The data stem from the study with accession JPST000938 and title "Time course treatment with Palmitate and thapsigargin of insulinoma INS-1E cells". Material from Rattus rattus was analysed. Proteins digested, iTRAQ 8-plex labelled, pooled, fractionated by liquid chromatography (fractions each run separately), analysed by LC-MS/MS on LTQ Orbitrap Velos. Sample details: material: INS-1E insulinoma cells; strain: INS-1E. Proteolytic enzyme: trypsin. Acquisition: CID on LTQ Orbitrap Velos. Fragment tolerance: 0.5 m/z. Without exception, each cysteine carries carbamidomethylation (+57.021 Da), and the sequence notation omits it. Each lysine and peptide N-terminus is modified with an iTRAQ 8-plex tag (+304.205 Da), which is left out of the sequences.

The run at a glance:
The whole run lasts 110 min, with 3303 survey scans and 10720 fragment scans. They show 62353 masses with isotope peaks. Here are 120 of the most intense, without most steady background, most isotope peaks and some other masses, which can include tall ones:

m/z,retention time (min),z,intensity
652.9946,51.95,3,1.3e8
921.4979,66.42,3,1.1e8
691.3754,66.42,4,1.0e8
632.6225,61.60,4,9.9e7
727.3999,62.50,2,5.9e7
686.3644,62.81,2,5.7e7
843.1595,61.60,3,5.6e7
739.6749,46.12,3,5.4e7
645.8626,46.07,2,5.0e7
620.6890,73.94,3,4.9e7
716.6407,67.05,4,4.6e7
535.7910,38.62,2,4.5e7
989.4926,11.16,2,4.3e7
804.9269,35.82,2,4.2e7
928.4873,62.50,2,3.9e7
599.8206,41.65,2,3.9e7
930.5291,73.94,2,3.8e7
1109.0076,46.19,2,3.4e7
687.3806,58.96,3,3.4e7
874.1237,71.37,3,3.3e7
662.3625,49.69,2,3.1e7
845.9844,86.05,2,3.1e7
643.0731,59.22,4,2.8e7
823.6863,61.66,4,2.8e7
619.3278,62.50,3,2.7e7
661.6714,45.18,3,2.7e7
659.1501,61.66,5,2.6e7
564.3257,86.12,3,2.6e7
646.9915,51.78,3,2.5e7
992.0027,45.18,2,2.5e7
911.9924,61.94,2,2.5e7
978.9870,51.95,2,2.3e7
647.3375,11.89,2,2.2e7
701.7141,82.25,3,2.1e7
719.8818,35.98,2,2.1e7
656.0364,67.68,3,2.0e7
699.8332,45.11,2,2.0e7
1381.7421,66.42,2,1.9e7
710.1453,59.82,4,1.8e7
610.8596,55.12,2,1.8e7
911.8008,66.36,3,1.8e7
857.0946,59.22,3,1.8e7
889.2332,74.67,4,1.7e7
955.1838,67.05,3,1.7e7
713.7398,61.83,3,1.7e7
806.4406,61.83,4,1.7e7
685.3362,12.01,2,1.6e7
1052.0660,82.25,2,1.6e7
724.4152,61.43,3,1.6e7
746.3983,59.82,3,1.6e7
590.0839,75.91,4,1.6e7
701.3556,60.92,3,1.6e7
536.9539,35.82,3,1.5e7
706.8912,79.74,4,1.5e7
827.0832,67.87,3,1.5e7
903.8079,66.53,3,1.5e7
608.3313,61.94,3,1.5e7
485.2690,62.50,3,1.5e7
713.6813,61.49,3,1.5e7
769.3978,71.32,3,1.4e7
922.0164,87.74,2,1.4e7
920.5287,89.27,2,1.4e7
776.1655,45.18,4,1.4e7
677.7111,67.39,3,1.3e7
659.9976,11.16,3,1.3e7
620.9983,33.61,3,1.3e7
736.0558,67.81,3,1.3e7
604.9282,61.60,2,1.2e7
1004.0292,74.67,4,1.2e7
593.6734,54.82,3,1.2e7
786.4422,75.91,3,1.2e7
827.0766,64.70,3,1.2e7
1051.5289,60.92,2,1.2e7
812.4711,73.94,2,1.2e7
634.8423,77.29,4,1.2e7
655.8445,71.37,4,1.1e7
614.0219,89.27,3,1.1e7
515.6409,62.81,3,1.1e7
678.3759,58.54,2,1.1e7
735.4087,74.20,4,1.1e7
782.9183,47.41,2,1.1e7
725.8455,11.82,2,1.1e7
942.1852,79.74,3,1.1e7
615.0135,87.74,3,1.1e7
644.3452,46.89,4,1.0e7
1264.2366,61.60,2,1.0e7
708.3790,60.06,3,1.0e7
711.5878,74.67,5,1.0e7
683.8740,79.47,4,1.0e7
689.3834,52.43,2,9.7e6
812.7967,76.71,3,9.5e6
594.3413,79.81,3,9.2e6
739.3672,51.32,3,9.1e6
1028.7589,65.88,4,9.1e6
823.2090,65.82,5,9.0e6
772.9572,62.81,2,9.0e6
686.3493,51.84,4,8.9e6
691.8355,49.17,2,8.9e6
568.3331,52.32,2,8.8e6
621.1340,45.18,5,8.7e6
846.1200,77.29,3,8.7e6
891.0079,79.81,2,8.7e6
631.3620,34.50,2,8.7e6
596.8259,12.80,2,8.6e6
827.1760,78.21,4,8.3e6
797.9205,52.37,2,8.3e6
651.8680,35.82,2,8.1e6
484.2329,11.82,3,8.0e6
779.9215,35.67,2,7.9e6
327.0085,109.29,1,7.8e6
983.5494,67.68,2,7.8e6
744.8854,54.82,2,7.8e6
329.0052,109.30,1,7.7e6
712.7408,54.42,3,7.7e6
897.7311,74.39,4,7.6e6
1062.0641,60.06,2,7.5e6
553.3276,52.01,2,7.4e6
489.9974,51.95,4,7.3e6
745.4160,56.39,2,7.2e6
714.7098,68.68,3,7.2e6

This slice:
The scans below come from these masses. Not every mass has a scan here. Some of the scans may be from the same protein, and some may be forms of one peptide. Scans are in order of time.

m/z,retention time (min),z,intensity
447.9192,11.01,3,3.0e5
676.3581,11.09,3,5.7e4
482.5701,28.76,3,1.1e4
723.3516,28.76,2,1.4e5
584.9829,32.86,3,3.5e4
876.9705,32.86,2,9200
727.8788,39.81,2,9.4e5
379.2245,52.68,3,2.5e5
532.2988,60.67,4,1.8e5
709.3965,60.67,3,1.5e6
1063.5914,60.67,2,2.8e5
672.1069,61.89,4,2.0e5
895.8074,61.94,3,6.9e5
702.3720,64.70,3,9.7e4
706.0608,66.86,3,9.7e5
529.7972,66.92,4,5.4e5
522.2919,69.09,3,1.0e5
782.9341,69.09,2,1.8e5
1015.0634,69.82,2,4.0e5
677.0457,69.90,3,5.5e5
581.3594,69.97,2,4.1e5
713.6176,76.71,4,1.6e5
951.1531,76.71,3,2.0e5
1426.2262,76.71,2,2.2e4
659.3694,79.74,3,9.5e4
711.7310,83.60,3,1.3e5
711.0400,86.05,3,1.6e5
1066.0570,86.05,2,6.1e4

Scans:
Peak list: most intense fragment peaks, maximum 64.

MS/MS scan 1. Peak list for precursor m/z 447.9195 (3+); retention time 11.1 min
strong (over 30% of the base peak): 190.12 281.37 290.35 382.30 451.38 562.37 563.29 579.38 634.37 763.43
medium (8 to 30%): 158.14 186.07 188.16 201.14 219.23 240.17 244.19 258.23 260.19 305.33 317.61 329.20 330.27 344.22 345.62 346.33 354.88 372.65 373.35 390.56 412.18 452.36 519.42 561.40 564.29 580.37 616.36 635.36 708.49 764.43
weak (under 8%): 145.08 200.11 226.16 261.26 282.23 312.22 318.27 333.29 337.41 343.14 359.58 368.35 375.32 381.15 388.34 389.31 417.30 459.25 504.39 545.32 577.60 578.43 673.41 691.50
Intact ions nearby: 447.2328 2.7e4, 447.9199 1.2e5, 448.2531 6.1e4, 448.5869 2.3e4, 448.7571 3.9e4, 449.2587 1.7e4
Match: AEEEAGK
Estimated probability: 0.70
Also possible: nothing close
From: Transmembrane protein 132A (Tmem132a, Q80WF4, Rattus norvegicus), if the peptide is right
Labelled peaks: 451.38 = y1 | 226.16 = y1^2 | 579.38 = y3 | 290.35 = y3^2 | 708.49 = y4 | 354.88 = y4^2 | 634.37 = b3 | 763.43 = b4 | 382.30 = b4^2 | 561.40 = y3-18 | 616.36 = b3-18 | 373.35 = b4-18^2 | 452.36 = y1 iso1 | 580.37 = y3 iso1 | 635.36 = b3 iso1 | 764.43 = b4 iso1

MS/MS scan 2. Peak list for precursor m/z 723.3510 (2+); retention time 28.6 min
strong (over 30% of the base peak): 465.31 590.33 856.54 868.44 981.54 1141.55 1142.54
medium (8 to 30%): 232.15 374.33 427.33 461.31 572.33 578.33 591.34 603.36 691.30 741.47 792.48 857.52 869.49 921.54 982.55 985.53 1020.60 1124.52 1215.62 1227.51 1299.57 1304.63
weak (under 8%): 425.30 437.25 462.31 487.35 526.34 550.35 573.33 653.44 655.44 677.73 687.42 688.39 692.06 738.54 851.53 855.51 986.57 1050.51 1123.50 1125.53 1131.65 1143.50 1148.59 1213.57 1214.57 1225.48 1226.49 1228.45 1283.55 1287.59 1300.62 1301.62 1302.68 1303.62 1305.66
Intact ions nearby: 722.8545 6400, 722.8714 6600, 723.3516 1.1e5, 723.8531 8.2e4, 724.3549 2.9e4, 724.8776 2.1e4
Match: CIYDETQGR
Estimated probability: 0.99
Also possible: nothing close
From: Structural maintenance of chromosomes flexible hinge domain containing 1 (Smchd1, A0A8I6GAU4, Rattus norvegicus)
Labelled peaks: 232.15 = y2 | 461.31 = y4 | 590.33 = y5 | 868.44 = y7 | 981.54 = y8 | 465.31 = b1 | 578.33 = b2 | 741.47 = b3 | 856.54 = b4 | 985.53 = b5 | 1214.57 = b7 | 572.33 = y5-18 | 687.42 = y6-18 | 437.25 = a1 | 550.35 = a2 | 462.31 = y4 iso1 | 591.34 = y5 iso1 | 857.52 = b4 iso1 | 869.49 = y7 iso1 | 982.55 = y8 iso1 | 986.57 = b5 iso1

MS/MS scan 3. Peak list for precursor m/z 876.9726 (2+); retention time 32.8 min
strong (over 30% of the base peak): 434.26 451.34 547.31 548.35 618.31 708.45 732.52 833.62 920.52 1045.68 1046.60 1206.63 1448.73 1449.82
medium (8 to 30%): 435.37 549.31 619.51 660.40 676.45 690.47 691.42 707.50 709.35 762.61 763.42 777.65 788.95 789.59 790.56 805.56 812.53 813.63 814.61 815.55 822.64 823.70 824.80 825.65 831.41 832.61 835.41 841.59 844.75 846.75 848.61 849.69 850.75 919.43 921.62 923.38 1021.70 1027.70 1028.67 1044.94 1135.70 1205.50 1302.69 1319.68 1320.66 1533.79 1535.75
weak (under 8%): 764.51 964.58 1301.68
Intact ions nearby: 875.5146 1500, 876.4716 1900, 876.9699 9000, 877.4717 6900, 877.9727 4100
Match: ELANTPDCPK
Estimated probability: 0.99
Also possible: nothing close
From: Isoform 2 of Phosphatidylinositol transfer protein beta isoform (Pitpnb, P53812-2, Rattus norvegicus) (or a close relative)
Labelled peaks: 451.34 = y1 | 548.35 = y2 | 708.45 = y3 | 823.70 = y4 | 920.52 = y5 | 1021.70 = y6 | 1135.70 = y7 | 1206.63 = y8 | 1319.68 = y9 | 660.40 = y9^2 | 434.26 = b1 | 547.31 = b2 | 618.31 = b3 | 732.52 = b4 | 833.62 = b5 | 1045.68 = b7 | 1205.50 = b8 | 1302.69 = b9 | 690.47 = y3-18 | 691.42 = y3-17 | 1301.68 = y9-18 | 815.55 = b5-18 | 1027.70 = b7-18 | 1028.67 = b7-17 | 435.37 = b1 iso1 | 549.31 = y2 iso1 | 619.51 = b3 iso1 | 709.35 = y3 iso1 | 824.80 = y4 iso1 | 921.62 = y5 iso1 | 1046.60 = b7 iso1 | 1320.66 = y9 iso1

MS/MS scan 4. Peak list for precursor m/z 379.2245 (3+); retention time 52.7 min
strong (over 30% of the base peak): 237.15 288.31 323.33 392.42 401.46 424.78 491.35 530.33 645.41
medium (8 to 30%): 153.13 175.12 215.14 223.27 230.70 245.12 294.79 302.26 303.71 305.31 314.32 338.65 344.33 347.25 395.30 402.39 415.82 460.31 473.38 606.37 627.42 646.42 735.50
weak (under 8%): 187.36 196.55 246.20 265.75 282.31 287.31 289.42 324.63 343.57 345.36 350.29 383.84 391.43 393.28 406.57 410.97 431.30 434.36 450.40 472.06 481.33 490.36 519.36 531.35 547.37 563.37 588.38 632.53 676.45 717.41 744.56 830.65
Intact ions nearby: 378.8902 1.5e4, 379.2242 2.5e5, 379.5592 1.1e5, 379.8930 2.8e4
Match: SVDEILR
Estimated probability: 0.99
Also possible: nothing close
From: Peroxiredoxin-1 (Prdx1, Q63716, Rattus norvegicus)
Labelled peaks: 175.12 = y1 | 288.31 = y2 | 401.46 = y3 | 530.33 = y4 | 265.75 = y4^2 | 645.41 = y5 | 323.33 = y5^2 | 744.56 = y6 | 392.42 = b1 | 491.35 = b2 | 606.37 = b3 | 735.50 = b4 | 424.78 = b5^2 | 481.33 = b6^2 | 627.42 = y5-18 | 314.32 = y5-18^2 | 473.38 = b2-18 | 588.38 = b3-18 | 717.41 = b4-18 | 415.82 = b5-18^2 | 393.28 = b1 iso1 | 402.39 = y3 iso1 | 531.35 = y4 iso1 | 646.42 = y5 iso1

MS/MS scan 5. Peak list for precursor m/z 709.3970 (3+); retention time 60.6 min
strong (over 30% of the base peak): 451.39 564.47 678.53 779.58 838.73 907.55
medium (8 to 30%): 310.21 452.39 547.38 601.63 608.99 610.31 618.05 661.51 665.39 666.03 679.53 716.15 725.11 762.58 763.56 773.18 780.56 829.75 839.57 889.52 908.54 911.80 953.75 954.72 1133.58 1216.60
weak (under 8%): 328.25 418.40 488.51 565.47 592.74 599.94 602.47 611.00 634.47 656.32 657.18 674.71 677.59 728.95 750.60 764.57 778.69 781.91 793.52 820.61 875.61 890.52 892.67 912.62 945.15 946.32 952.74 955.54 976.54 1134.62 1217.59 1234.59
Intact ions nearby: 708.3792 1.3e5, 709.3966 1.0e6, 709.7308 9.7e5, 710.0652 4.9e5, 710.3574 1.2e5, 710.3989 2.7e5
Match: LESEGSPETLTNLK
Estimated probability: 0.99
Also possible: nothing close
From: Very-long-chain (3R)-3-hydroxyacyl-CoA dehydratase (Hacd3, A6J5D7, Rattus norvegicus)
Labelled peaks: 451.39 = y1 | 564.47 = y2 | 678.53 = y3 | 779.58 = y4 | 892.67 = y5 | 610.31 = y8^2 | 418.40 = b1 | 547.38 = b2 | 634.47 = b3 | 820.61 = b5 | 907.55 = b6 | 1133.58 = b8 | 1234.59 = b9 | 618.05 = b9^2 | 725.11 = b11^2 | 838.73 = b13^2 | 661.51 = y3-17 | 762.58 = y4-17 | 875.61 = y5-17 | 601.63 = y8-18^2 | 889.52 = b6-18 | 608.99 = b9-18^2 | 665.39 = b10-18^2 | 716.15 = b11-18^2 | 773.18 = b12-18^2 | 829.75 = b13-18^2 | 452.39 = y1 iso1 | 565.47 = y2 iso1 | 679.53 = y3 iso1 | 780.56 = y4 iso1 | 890.52 = b6-18 iso1 | 908.54 = b6 iso1 | 1134.62 = b8 iso1

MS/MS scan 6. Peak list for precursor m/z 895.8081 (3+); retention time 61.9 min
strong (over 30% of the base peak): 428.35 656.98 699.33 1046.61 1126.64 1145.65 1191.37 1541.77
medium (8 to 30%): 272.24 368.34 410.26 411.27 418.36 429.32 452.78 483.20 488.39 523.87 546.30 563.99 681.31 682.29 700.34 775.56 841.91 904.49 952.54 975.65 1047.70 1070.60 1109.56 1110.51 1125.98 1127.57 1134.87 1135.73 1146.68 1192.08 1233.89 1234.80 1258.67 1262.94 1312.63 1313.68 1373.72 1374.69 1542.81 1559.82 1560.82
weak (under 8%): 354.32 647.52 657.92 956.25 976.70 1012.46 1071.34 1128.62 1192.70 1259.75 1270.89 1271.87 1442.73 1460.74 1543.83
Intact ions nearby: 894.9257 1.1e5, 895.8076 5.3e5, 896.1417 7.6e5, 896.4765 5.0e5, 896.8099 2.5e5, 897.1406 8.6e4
Match: IQTQEAAVIDSVPGAQETDPRR
Estimated probability: 0.99
Also possible: nothing close
From: POP1 homolog, ribonuclease P/MRP subunit (Pop1, D4AE75, Rattus norvegicus)
Labelled peaks: 428.35 = y3 | 272.24 = y4^2 | 1126.64 = y10 | 563.99 = y10^2 | 1312.63 = y12 | 656.98 = y12^2 | 956.25 = y18^2 | 1070.60 = y20^2 | 1134.87 = y21^2 | 418.36 = b1 | 546.30 = b2 | 647.52 = b3 | 775.56 = b4 | 904.49 = b5 | 452.78 = b5^2 | 975.65 = b6 | 488.39 = b6^2 | 1046.61 = b7 | 523.87 = b7^2 | 1145.65 = b8 | 1258.67 = b9 | 1373.72 = b10 | 1460.74 = b11 | 1559.82 = b12 | 410.26 = y3-18 | 1109.56 = y10-17 | 1442.73 = b11-18 | 429.32 = y3 iso1 | 976.70 = b6 iso1 | 1047.70 = b7 iso1 | 1110.51 = y10-17 iso1 | 1127.57 = y10 iso1 | 1146.68 = b8 iso1 | 1259.75 = b9 iso1 | 1313.68 = y12 iso1 | 1374.69 = b10 iso1 | 1560.82 = b12 iso1

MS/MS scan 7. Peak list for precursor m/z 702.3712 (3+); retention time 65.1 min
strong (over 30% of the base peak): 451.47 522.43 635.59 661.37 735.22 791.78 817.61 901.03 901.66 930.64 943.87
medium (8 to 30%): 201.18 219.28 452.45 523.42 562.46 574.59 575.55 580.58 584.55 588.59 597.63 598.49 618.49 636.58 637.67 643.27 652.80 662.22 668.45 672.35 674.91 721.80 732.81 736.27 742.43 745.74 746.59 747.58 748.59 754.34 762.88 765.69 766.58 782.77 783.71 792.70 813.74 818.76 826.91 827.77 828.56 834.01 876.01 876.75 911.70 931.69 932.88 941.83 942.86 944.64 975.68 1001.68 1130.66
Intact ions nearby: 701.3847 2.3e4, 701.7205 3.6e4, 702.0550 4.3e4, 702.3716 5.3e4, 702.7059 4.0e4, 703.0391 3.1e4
Match: AELAGALAEM(+15.99)ETM(+15.99)K
Estimated probability: 0.99
Also possible: nothing close
From: Rab GTPase-binding effector protein 2 (Rabep2, Q62835, Rattus norvegicus)
Labelled peaks: 451.47 = y1 | 598.49 = y2 | 828.56 = y4 | 975.68 = y5 | 588.59 = y7^2 | 618.49 = b3 | 817.61 = b6 | 930.64 = b7 | 1001.68 = b8 | 1130.66 = b9 | 452.45 = y1 iso1 | 818.76 = b6 iso1 | 931.69 = b7 iso1

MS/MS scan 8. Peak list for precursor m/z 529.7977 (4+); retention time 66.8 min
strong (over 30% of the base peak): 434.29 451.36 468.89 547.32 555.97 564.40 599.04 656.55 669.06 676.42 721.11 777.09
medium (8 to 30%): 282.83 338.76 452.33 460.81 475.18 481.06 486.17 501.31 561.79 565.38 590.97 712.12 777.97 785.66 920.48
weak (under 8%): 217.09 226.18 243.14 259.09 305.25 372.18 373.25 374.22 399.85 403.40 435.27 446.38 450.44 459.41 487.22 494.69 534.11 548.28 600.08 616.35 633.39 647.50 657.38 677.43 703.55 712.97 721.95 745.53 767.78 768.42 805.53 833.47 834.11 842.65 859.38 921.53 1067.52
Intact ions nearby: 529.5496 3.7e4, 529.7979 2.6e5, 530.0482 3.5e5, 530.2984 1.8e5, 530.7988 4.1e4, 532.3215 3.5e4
Match: ELEEDFIRSELK
Estimated probability: 0.99
Also possible: nothing close
From: Coactosin-like protein (Cotl1, B0BNA5, Rattus norvegicus)
Labelled peaks: 451.36 = y1 | 226.18 = y1^2 | 564.40 = y2 | 282.83 = y2^2 | 468.89 = y5^2 | 599.04 = y7^2 | 656.55 = y8^2 | 721.11 = y9^2 | 481.06 = y9^3 | 785.66 = y10^2 | 561.79 = y11^3 | 434.29 = b1 | 547.32 = b2 | 676.42 = b3 | 805.53 = b4 | 920.48 = b5 | 460.81 = b5^2 | 1067.52 = b6 | 590.97 = b7^2 | 669.06 = b8^2 | 777.09 = b10^2 | 712.12 = y9-18^2 or b9^2 | 435.27 = b1 iso1 | 452.33 = y1 iso1 | 548.28 = b2 iso1 | 565.38 = y2 iso1 | 677.43 = b3 iso1 | 921.53 = b5 iso1

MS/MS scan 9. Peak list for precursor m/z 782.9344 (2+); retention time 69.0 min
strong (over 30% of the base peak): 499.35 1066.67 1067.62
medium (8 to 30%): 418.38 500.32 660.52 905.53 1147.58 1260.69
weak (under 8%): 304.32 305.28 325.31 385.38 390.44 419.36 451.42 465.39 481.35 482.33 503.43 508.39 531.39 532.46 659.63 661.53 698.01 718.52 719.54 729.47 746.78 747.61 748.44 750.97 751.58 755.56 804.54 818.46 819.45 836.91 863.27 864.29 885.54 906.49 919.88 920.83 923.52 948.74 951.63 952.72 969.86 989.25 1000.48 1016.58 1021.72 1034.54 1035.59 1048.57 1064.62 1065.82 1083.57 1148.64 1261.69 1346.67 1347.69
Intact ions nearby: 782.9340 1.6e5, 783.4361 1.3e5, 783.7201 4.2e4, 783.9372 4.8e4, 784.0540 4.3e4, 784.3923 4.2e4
Match: LLESGFDPNIR
Estimated probability: 0.99
Also possible: nothing close
From: Ankyrin repeat domain-containing protein 46 (Ankrd46, Q76K24, Rattus norvegicus)
Labelled peaks: 499.35 = y4 | 818.46 = y7 | 905.53 = y8 | 1034.54 = y9 | 1147.58 = y10 | 418.38 = b1 | 531.39 = b2 | 660.52 = b3 | 747.61 = b4 | 951.63 = b6 | 1066.67 = b7 | 482.33 = y4-17 | 1048.57 = b7-18 | 1260.69 = b9-17 | 419.36 = b1 iso1 | 500.32 = y4 iso1 | 532.46 = b2 iso1 | 661.53 = b3 iso1 | 748.44 = b4 iso1 | 819.45 = y7 iso1 | 906.49 = y8 iso1 | 952.72 = b6 iso1 | 1035.59 = y9 iso1 | 1067.62 = b7 iso1 | 1148.64 = y10 iso1 | 1261.69 = b9-17 iso1

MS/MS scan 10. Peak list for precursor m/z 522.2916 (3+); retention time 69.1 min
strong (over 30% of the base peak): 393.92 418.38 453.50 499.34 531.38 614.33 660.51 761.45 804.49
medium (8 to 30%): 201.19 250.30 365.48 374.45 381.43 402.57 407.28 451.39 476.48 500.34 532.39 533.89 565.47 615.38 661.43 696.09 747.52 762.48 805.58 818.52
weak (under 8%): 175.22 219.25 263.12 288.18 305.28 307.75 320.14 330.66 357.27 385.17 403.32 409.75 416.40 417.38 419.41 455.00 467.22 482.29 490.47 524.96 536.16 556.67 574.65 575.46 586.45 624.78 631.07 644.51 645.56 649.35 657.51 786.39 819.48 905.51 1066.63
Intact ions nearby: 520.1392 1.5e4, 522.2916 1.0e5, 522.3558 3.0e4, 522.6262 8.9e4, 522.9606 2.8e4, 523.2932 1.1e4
Same neutral mass as scan 9, in a different charge state and at about the same time. The peaks in common include that scan's b1, b2, b3, b4, b7, y4, y7 and y8.
Match: LLESGFDPNIR
Estimated probability: 0.99
Also possible: nothing close
From: Ankyrin repeat domain-containing protein 46 (Ankrd46, Q76K24, Rattus norvegicus)
Labelled peaks: 175.22 = y1 | 288.18 = y2 | 499.34 = y4 | 250.30 = y4^2 | 614.33 = y5 | 307.75 = y5^2 | 761.45 = y6 | 381.43 = y6^2 | 818.52 = y7 | 409.75 = y7^2 | 905.51 = y8 | 453.50 = y8^2 | 418.38 = b1 | 531.38 = b2 | 660.51 = b3 | 747.52 = b4 | 374.45 = b4^2 | 804.49 = b5 | 476.48 = b6^2 | 1066.63 = b7 | 533.89 = b7^2 | 696.09 = b10^2 | 482.29 = y4-17 | 565.47 = y10-18^2 | 393.92 = b5-18^2 | 524.96 = b7-18^2 | 419.41 = b1 iso1 | 500.34 = y4 iso1 | 532.39 = b2 iso1 | 615.38 = y5 iso1 | 661.43 = b3 iso1 | 762.48 = y6 iso1 | 805.58 = b5 iso1 | 819.48 = y7 iso1

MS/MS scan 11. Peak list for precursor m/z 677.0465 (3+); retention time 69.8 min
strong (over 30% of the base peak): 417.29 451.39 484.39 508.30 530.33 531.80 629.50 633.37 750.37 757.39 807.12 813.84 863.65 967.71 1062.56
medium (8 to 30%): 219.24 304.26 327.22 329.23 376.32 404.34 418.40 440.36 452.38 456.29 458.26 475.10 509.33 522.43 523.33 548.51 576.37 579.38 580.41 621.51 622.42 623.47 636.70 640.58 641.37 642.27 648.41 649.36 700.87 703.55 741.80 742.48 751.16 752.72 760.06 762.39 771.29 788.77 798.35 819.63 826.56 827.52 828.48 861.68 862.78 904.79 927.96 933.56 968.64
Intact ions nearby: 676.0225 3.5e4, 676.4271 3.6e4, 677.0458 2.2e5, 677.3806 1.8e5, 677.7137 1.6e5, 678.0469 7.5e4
Match: VQETGNEPLQVLIER
Estimated probability: 0.99
Also possible: nothing close
From: A-kinase anchoring protein 9 (Akap9, A0A0G2K548, Rattus norvegicus)
Labelled peaks: 304.26 = y2 | 417.29 = y3 | 530.33 = y4 | 629.50 = y5 | 757.39 = y6 | 967.71 = y8 | 484.39 = y8^2 | 813.84 = y14^2 | 404.34 = b1 | 762.39 = b4 | 819.63 = b5 | 933.56 = b6 | 1062.56 = b7 | 531.80 = b7^2 | 580.41 = b8^2 | 700.87 = b10^2 | 750.37 = b11^2 | 807.12 = b12^2 | 863.65 = b13^2 | 927.96 = b14^2 | 376.32 = a1 | 633.37 = a3 | 418.40 = y3 iso1 | 968.64 = y8 iso1

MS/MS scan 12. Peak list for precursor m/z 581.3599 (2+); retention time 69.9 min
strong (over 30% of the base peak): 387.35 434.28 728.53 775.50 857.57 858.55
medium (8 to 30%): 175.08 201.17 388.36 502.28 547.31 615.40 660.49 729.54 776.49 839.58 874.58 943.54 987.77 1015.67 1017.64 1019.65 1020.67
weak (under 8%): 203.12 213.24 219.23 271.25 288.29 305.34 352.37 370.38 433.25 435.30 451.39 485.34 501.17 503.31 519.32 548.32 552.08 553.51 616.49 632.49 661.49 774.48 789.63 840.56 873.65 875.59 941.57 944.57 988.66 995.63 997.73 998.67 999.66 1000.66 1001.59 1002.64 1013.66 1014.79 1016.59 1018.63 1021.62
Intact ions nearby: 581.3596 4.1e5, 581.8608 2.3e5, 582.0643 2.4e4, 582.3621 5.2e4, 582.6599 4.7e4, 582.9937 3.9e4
Match: ELLDVLR
Estimated probability: 0.99
Also possible: nothing close
From: Mitogen-activated protein kinase kinase kinase 4 (Map3k4, A0A8I5ZUS1, Rattus norvegicus)
Labelled peaks: 175.08 = y1 | 288.29 = y2 | 387.35 = y3 | 502.28 = y4 | 615.40 = y5 | 728.53 = y6 | 434.28 = b1 | 547.31 = b2 | 660.49 = b3 | 775.50 = b4 | 874.58 = b5 | 987.77 = b6 | 271.25 = y2-17 | 370.38 = y3-17 | 485.34 = y4-17 | 519.32 = a2 | 632.49 = a3 | 388.36 = y3 iso1 | 435.30 = b1 iso1 | 503.31 = y4 iso1 | 548.32 = b2 iso1 | 616.49 = y5 iso1 | 661.49 = b3 iso1 | 729.54 = y6 iso1 | 776.49 = b4 iso1 | 875.59 = b5 iso1 | 988.66 = b6 iso1

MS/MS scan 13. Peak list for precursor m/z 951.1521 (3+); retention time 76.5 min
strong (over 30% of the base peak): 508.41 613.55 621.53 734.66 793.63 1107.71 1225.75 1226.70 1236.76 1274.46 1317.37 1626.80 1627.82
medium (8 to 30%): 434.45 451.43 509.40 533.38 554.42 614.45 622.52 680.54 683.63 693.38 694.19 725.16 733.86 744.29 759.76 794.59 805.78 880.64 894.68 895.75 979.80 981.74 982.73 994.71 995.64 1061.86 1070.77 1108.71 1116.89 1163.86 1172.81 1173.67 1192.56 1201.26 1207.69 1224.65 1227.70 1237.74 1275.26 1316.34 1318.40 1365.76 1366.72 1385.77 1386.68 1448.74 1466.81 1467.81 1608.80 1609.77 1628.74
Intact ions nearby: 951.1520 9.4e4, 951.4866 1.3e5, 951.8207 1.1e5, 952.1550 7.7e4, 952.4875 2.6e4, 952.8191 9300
Match: EVFLSNLEETCPM(+15.99)SCILGK
Estimated probability: 0.99
Also possible: nothing close
From: Polybromo 1 (Pbrm1, A0A8I5ZMW9, Rattus norvegicus)
Labelled peaks: 451.43 = y1 | 508.41 = y2 | 621.53 = y3 | 734.66 = y4 | 894.68 = y5 | 981.74 = y6 | 1225.75 = y8 | 613.55 = y8^2 | 1385.77 = y9 | 693.38 = y9^2 | 744.29 = y10^2 | 533.38 = b2 | 680.54 = b3 | 793.63 = b4 | 880.64 = b5 | 994.71 = b6 | 1107.71 = b7 | 1236.76 = b8 | 1365.76 = b9 | 683.63 = b9^2 | 1466.81 = b10 | 733.86 = b10^2 | 1626.80 = b11 | 979.80 = b14^2 | 1172.81 = b17^2 | 1207.69 = y8-18 | 725.16 = b10-18^2 | 1163.86 = b17-18^2 | 434.45 = b1 or y1-17 | 509.40 = y2 iso1 | 622.52 = y3 iso1 | 794.59 = b4 iso1 | 895.75 = y5 iso1 | 982.73 = y6 iso1 | 995.64 = b6 iso1 | 1108.71 = b7 iso1 | 1226.70 = y8 iso1 | 1237.74 = b8 iso1 | 1366.72 = b9 iso1 | 1386.68 = y9 iso1 | 1467.81 = b10 iso1 | 1627.82 = b11 iso1

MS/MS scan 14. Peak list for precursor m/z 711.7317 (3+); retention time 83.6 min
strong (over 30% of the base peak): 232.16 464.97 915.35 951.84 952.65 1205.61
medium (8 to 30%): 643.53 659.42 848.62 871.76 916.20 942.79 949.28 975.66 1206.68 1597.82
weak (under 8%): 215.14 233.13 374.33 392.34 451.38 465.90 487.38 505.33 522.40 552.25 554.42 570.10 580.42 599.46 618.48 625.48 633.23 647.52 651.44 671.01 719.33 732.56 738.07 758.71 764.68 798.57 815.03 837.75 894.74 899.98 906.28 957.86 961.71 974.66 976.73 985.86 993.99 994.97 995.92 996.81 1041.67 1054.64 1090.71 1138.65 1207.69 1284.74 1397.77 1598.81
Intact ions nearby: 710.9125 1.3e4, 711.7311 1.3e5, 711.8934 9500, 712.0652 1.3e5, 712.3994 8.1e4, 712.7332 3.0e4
Match: SLLTEIEDLRAQIN(+0.98)GR
Estimated probability: 0.99
Also possible: nothing close
From: A-kinase anchoring protein 9 (Akap9, A0A0G2K548, Rattus norvegicus)
Labelled peaks: 232.16 = y2 | 659.42 = y6 | 464.97 = y8^2 | 522.40 = y9^2 | 643.53 = y11^2 | 815.03 = y14^2 | 871.76 = y15^2 | 392.34 = b1 | 505.33 = b2 | 618.48 = b3 | 848.62 = b5 | 961.71 = b6 | 1090.71 = b7 | 1205.61 = b8 | 738.07 = b10^2 | 837.75 = b12^2 | 951.84 = b14^2 | 215.14 = y2-17 | 1397.77 = y12-17 | 487.38 = b2-18 | 942.79 = b14-18^2 | 1206.68 = b8 iso1

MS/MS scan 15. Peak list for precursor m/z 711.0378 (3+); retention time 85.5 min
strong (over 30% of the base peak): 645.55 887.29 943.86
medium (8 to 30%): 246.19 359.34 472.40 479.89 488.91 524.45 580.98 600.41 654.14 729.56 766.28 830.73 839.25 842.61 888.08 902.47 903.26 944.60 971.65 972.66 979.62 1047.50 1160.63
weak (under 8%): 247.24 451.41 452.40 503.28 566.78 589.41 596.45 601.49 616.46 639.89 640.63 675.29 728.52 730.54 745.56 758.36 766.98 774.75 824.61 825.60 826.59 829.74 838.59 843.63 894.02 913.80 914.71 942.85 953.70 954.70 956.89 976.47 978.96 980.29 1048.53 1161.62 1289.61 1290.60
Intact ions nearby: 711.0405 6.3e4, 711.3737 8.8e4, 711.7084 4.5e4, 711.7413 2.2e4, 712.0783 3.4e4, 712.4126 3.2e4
Match: M(+15.99)FETM(+15.99)AIEIEQLLAR
Estimated probability: 0.99
Also possible: nothing close
From: Golgi SNAP receptor complex member 1 (Gosr1, Q62931, Rattus norvegicus)
Labelled peaks: 246.19 = y2 | 359.34 = y3 | 472.40 = y4 | 600.41 = y5 | 729.56 = y6 | 842.61 = y7 | 971.65 = y8 | 452.40 = b1 | 728.52 = b3 | 976.47 = b5 | 488.91 = b5^2 | 1047.50 = b6 | 524.45 = b6^2 | 1160.63 = b7 | 580.98 = b7^2 | 1289.61 = b8 | 645.55 = b8^2 | 830.73 = b11^2 | 887.29 = b12^2 | 943.86 = b13^2 | 824.61 = y7-18 | 601.49 = y5 iso1 | 730.54 = y6 iso1 | 843.63 = y7 iso1 | 972.66 = y8 iso1 | 1048.53 = b6 iso1 | 1161.62 = b7 iso1 | 1290.60 = b8 iso1

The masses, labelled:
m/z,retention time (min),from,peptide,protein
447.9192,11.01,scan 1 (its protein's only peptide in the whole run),AEEEAGK (uncertain),"Tmem132a, if the peptide is right (rests on one peptide)"
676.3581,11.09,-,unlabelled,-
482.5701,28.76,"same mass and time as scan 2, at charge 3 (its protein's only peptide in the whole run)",CIYDETQGR,Smchd1 (rests on one peptide)
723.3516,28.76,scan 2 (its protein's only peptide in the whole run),CIYDETQGR,Smchd1 (rests on one peptide)
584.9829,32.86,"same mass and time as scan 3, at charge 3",ELANTPDCPK,Pitpnb (or a close relative)
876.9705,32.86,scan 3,ELANTPDCPK,Pitpnb (or a close relative)
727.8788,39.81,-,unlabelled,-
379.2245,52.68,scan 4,SVDEILR,Prdx1
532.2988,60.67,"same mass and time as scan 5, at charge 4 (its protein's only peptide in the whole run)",LESEGSPETLTNLK,Hacd3 (rests on one peptide)
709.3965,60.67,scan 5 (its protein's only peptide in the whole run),LESEGSPETLTNLK,Hacd3 (rests on one peptide)
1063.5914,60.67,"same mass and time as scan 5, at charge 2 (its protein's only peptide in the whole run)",LESEGSPETLTNLK,Hacd3 (rests on one peptide)
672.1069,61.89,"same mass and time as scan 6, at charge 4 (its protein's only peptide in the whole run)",IQTQEAAVIDSVPGAQETDPRR,Pop1 (rests on one peptide)
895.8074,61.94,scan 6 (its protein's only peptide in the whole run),IQTQEAAVIDSVPGAQETDPRR,Pop1 (rests on one peptide)
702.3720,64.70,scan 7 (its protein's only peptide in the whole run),AELAGALAEM(+15.99)ETM(+15.99)K,Rabep2 (rests on one peptide)
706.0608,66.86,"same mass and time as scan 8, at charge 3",ELEEDFIRSELK,Cotl1
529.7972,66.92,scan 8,ELEEDFIRSELK,Cotl1
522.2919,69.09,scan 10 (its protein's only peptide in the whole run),LLESGFDPNIR,Ankrd46 (rests on one peptide)
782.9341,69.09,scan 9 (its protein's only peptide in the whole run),LLESGFDPNIR,Ankrd46 (rests on one peptide)
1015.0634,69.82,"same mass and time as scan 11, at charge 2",VQETGNEPLQVLIER,Akap9
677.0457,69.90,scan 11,VQETGNEPLQVLIER,Akap9
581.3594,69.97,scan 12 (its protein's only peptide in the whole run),ELLDVLR,Map3k4 (rests on one peptide)
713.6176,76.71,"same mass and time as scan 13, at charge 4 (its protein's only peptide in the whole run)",EVFLSNLEETCPM(+15.99)SCILGK,Pbrm1 (rests on one peptide)
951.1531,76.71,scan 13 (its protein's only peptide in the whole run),EVFLSNLEETCPM(+15.99)SCILGK,Pbrm1 (rests on one peptide)
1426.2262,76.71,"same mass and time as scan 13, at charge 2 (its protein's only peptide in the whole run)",EVFLSNLEETCPM(+15.99)SCILGK,Pbrm1 (rests on one peptide)
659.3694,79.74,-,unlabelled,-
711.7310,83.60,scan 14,SLLTEIEDLRAQIN(+0.98)GR,Akap9
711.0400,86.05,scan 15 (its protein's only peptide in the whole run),M(+15.99)FETM(+15.99)AIEIEQLLAR,Gosr1 (rests on one peptide)
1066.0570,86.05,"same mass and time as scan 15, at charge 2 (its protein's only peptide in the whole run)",M(+15.99)FETM(+15.99)AIEIEQLLAR,Gosr1 (rests on one peptide)

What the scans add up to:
- Scans 11 and 14: 2 peptides of A-kinase anchoring protein 9 (Akap9, A0A0G2K548, Rattus norvegicus). These scans cover residues 1140-1154 and 3032-3047 of its 3847 residues.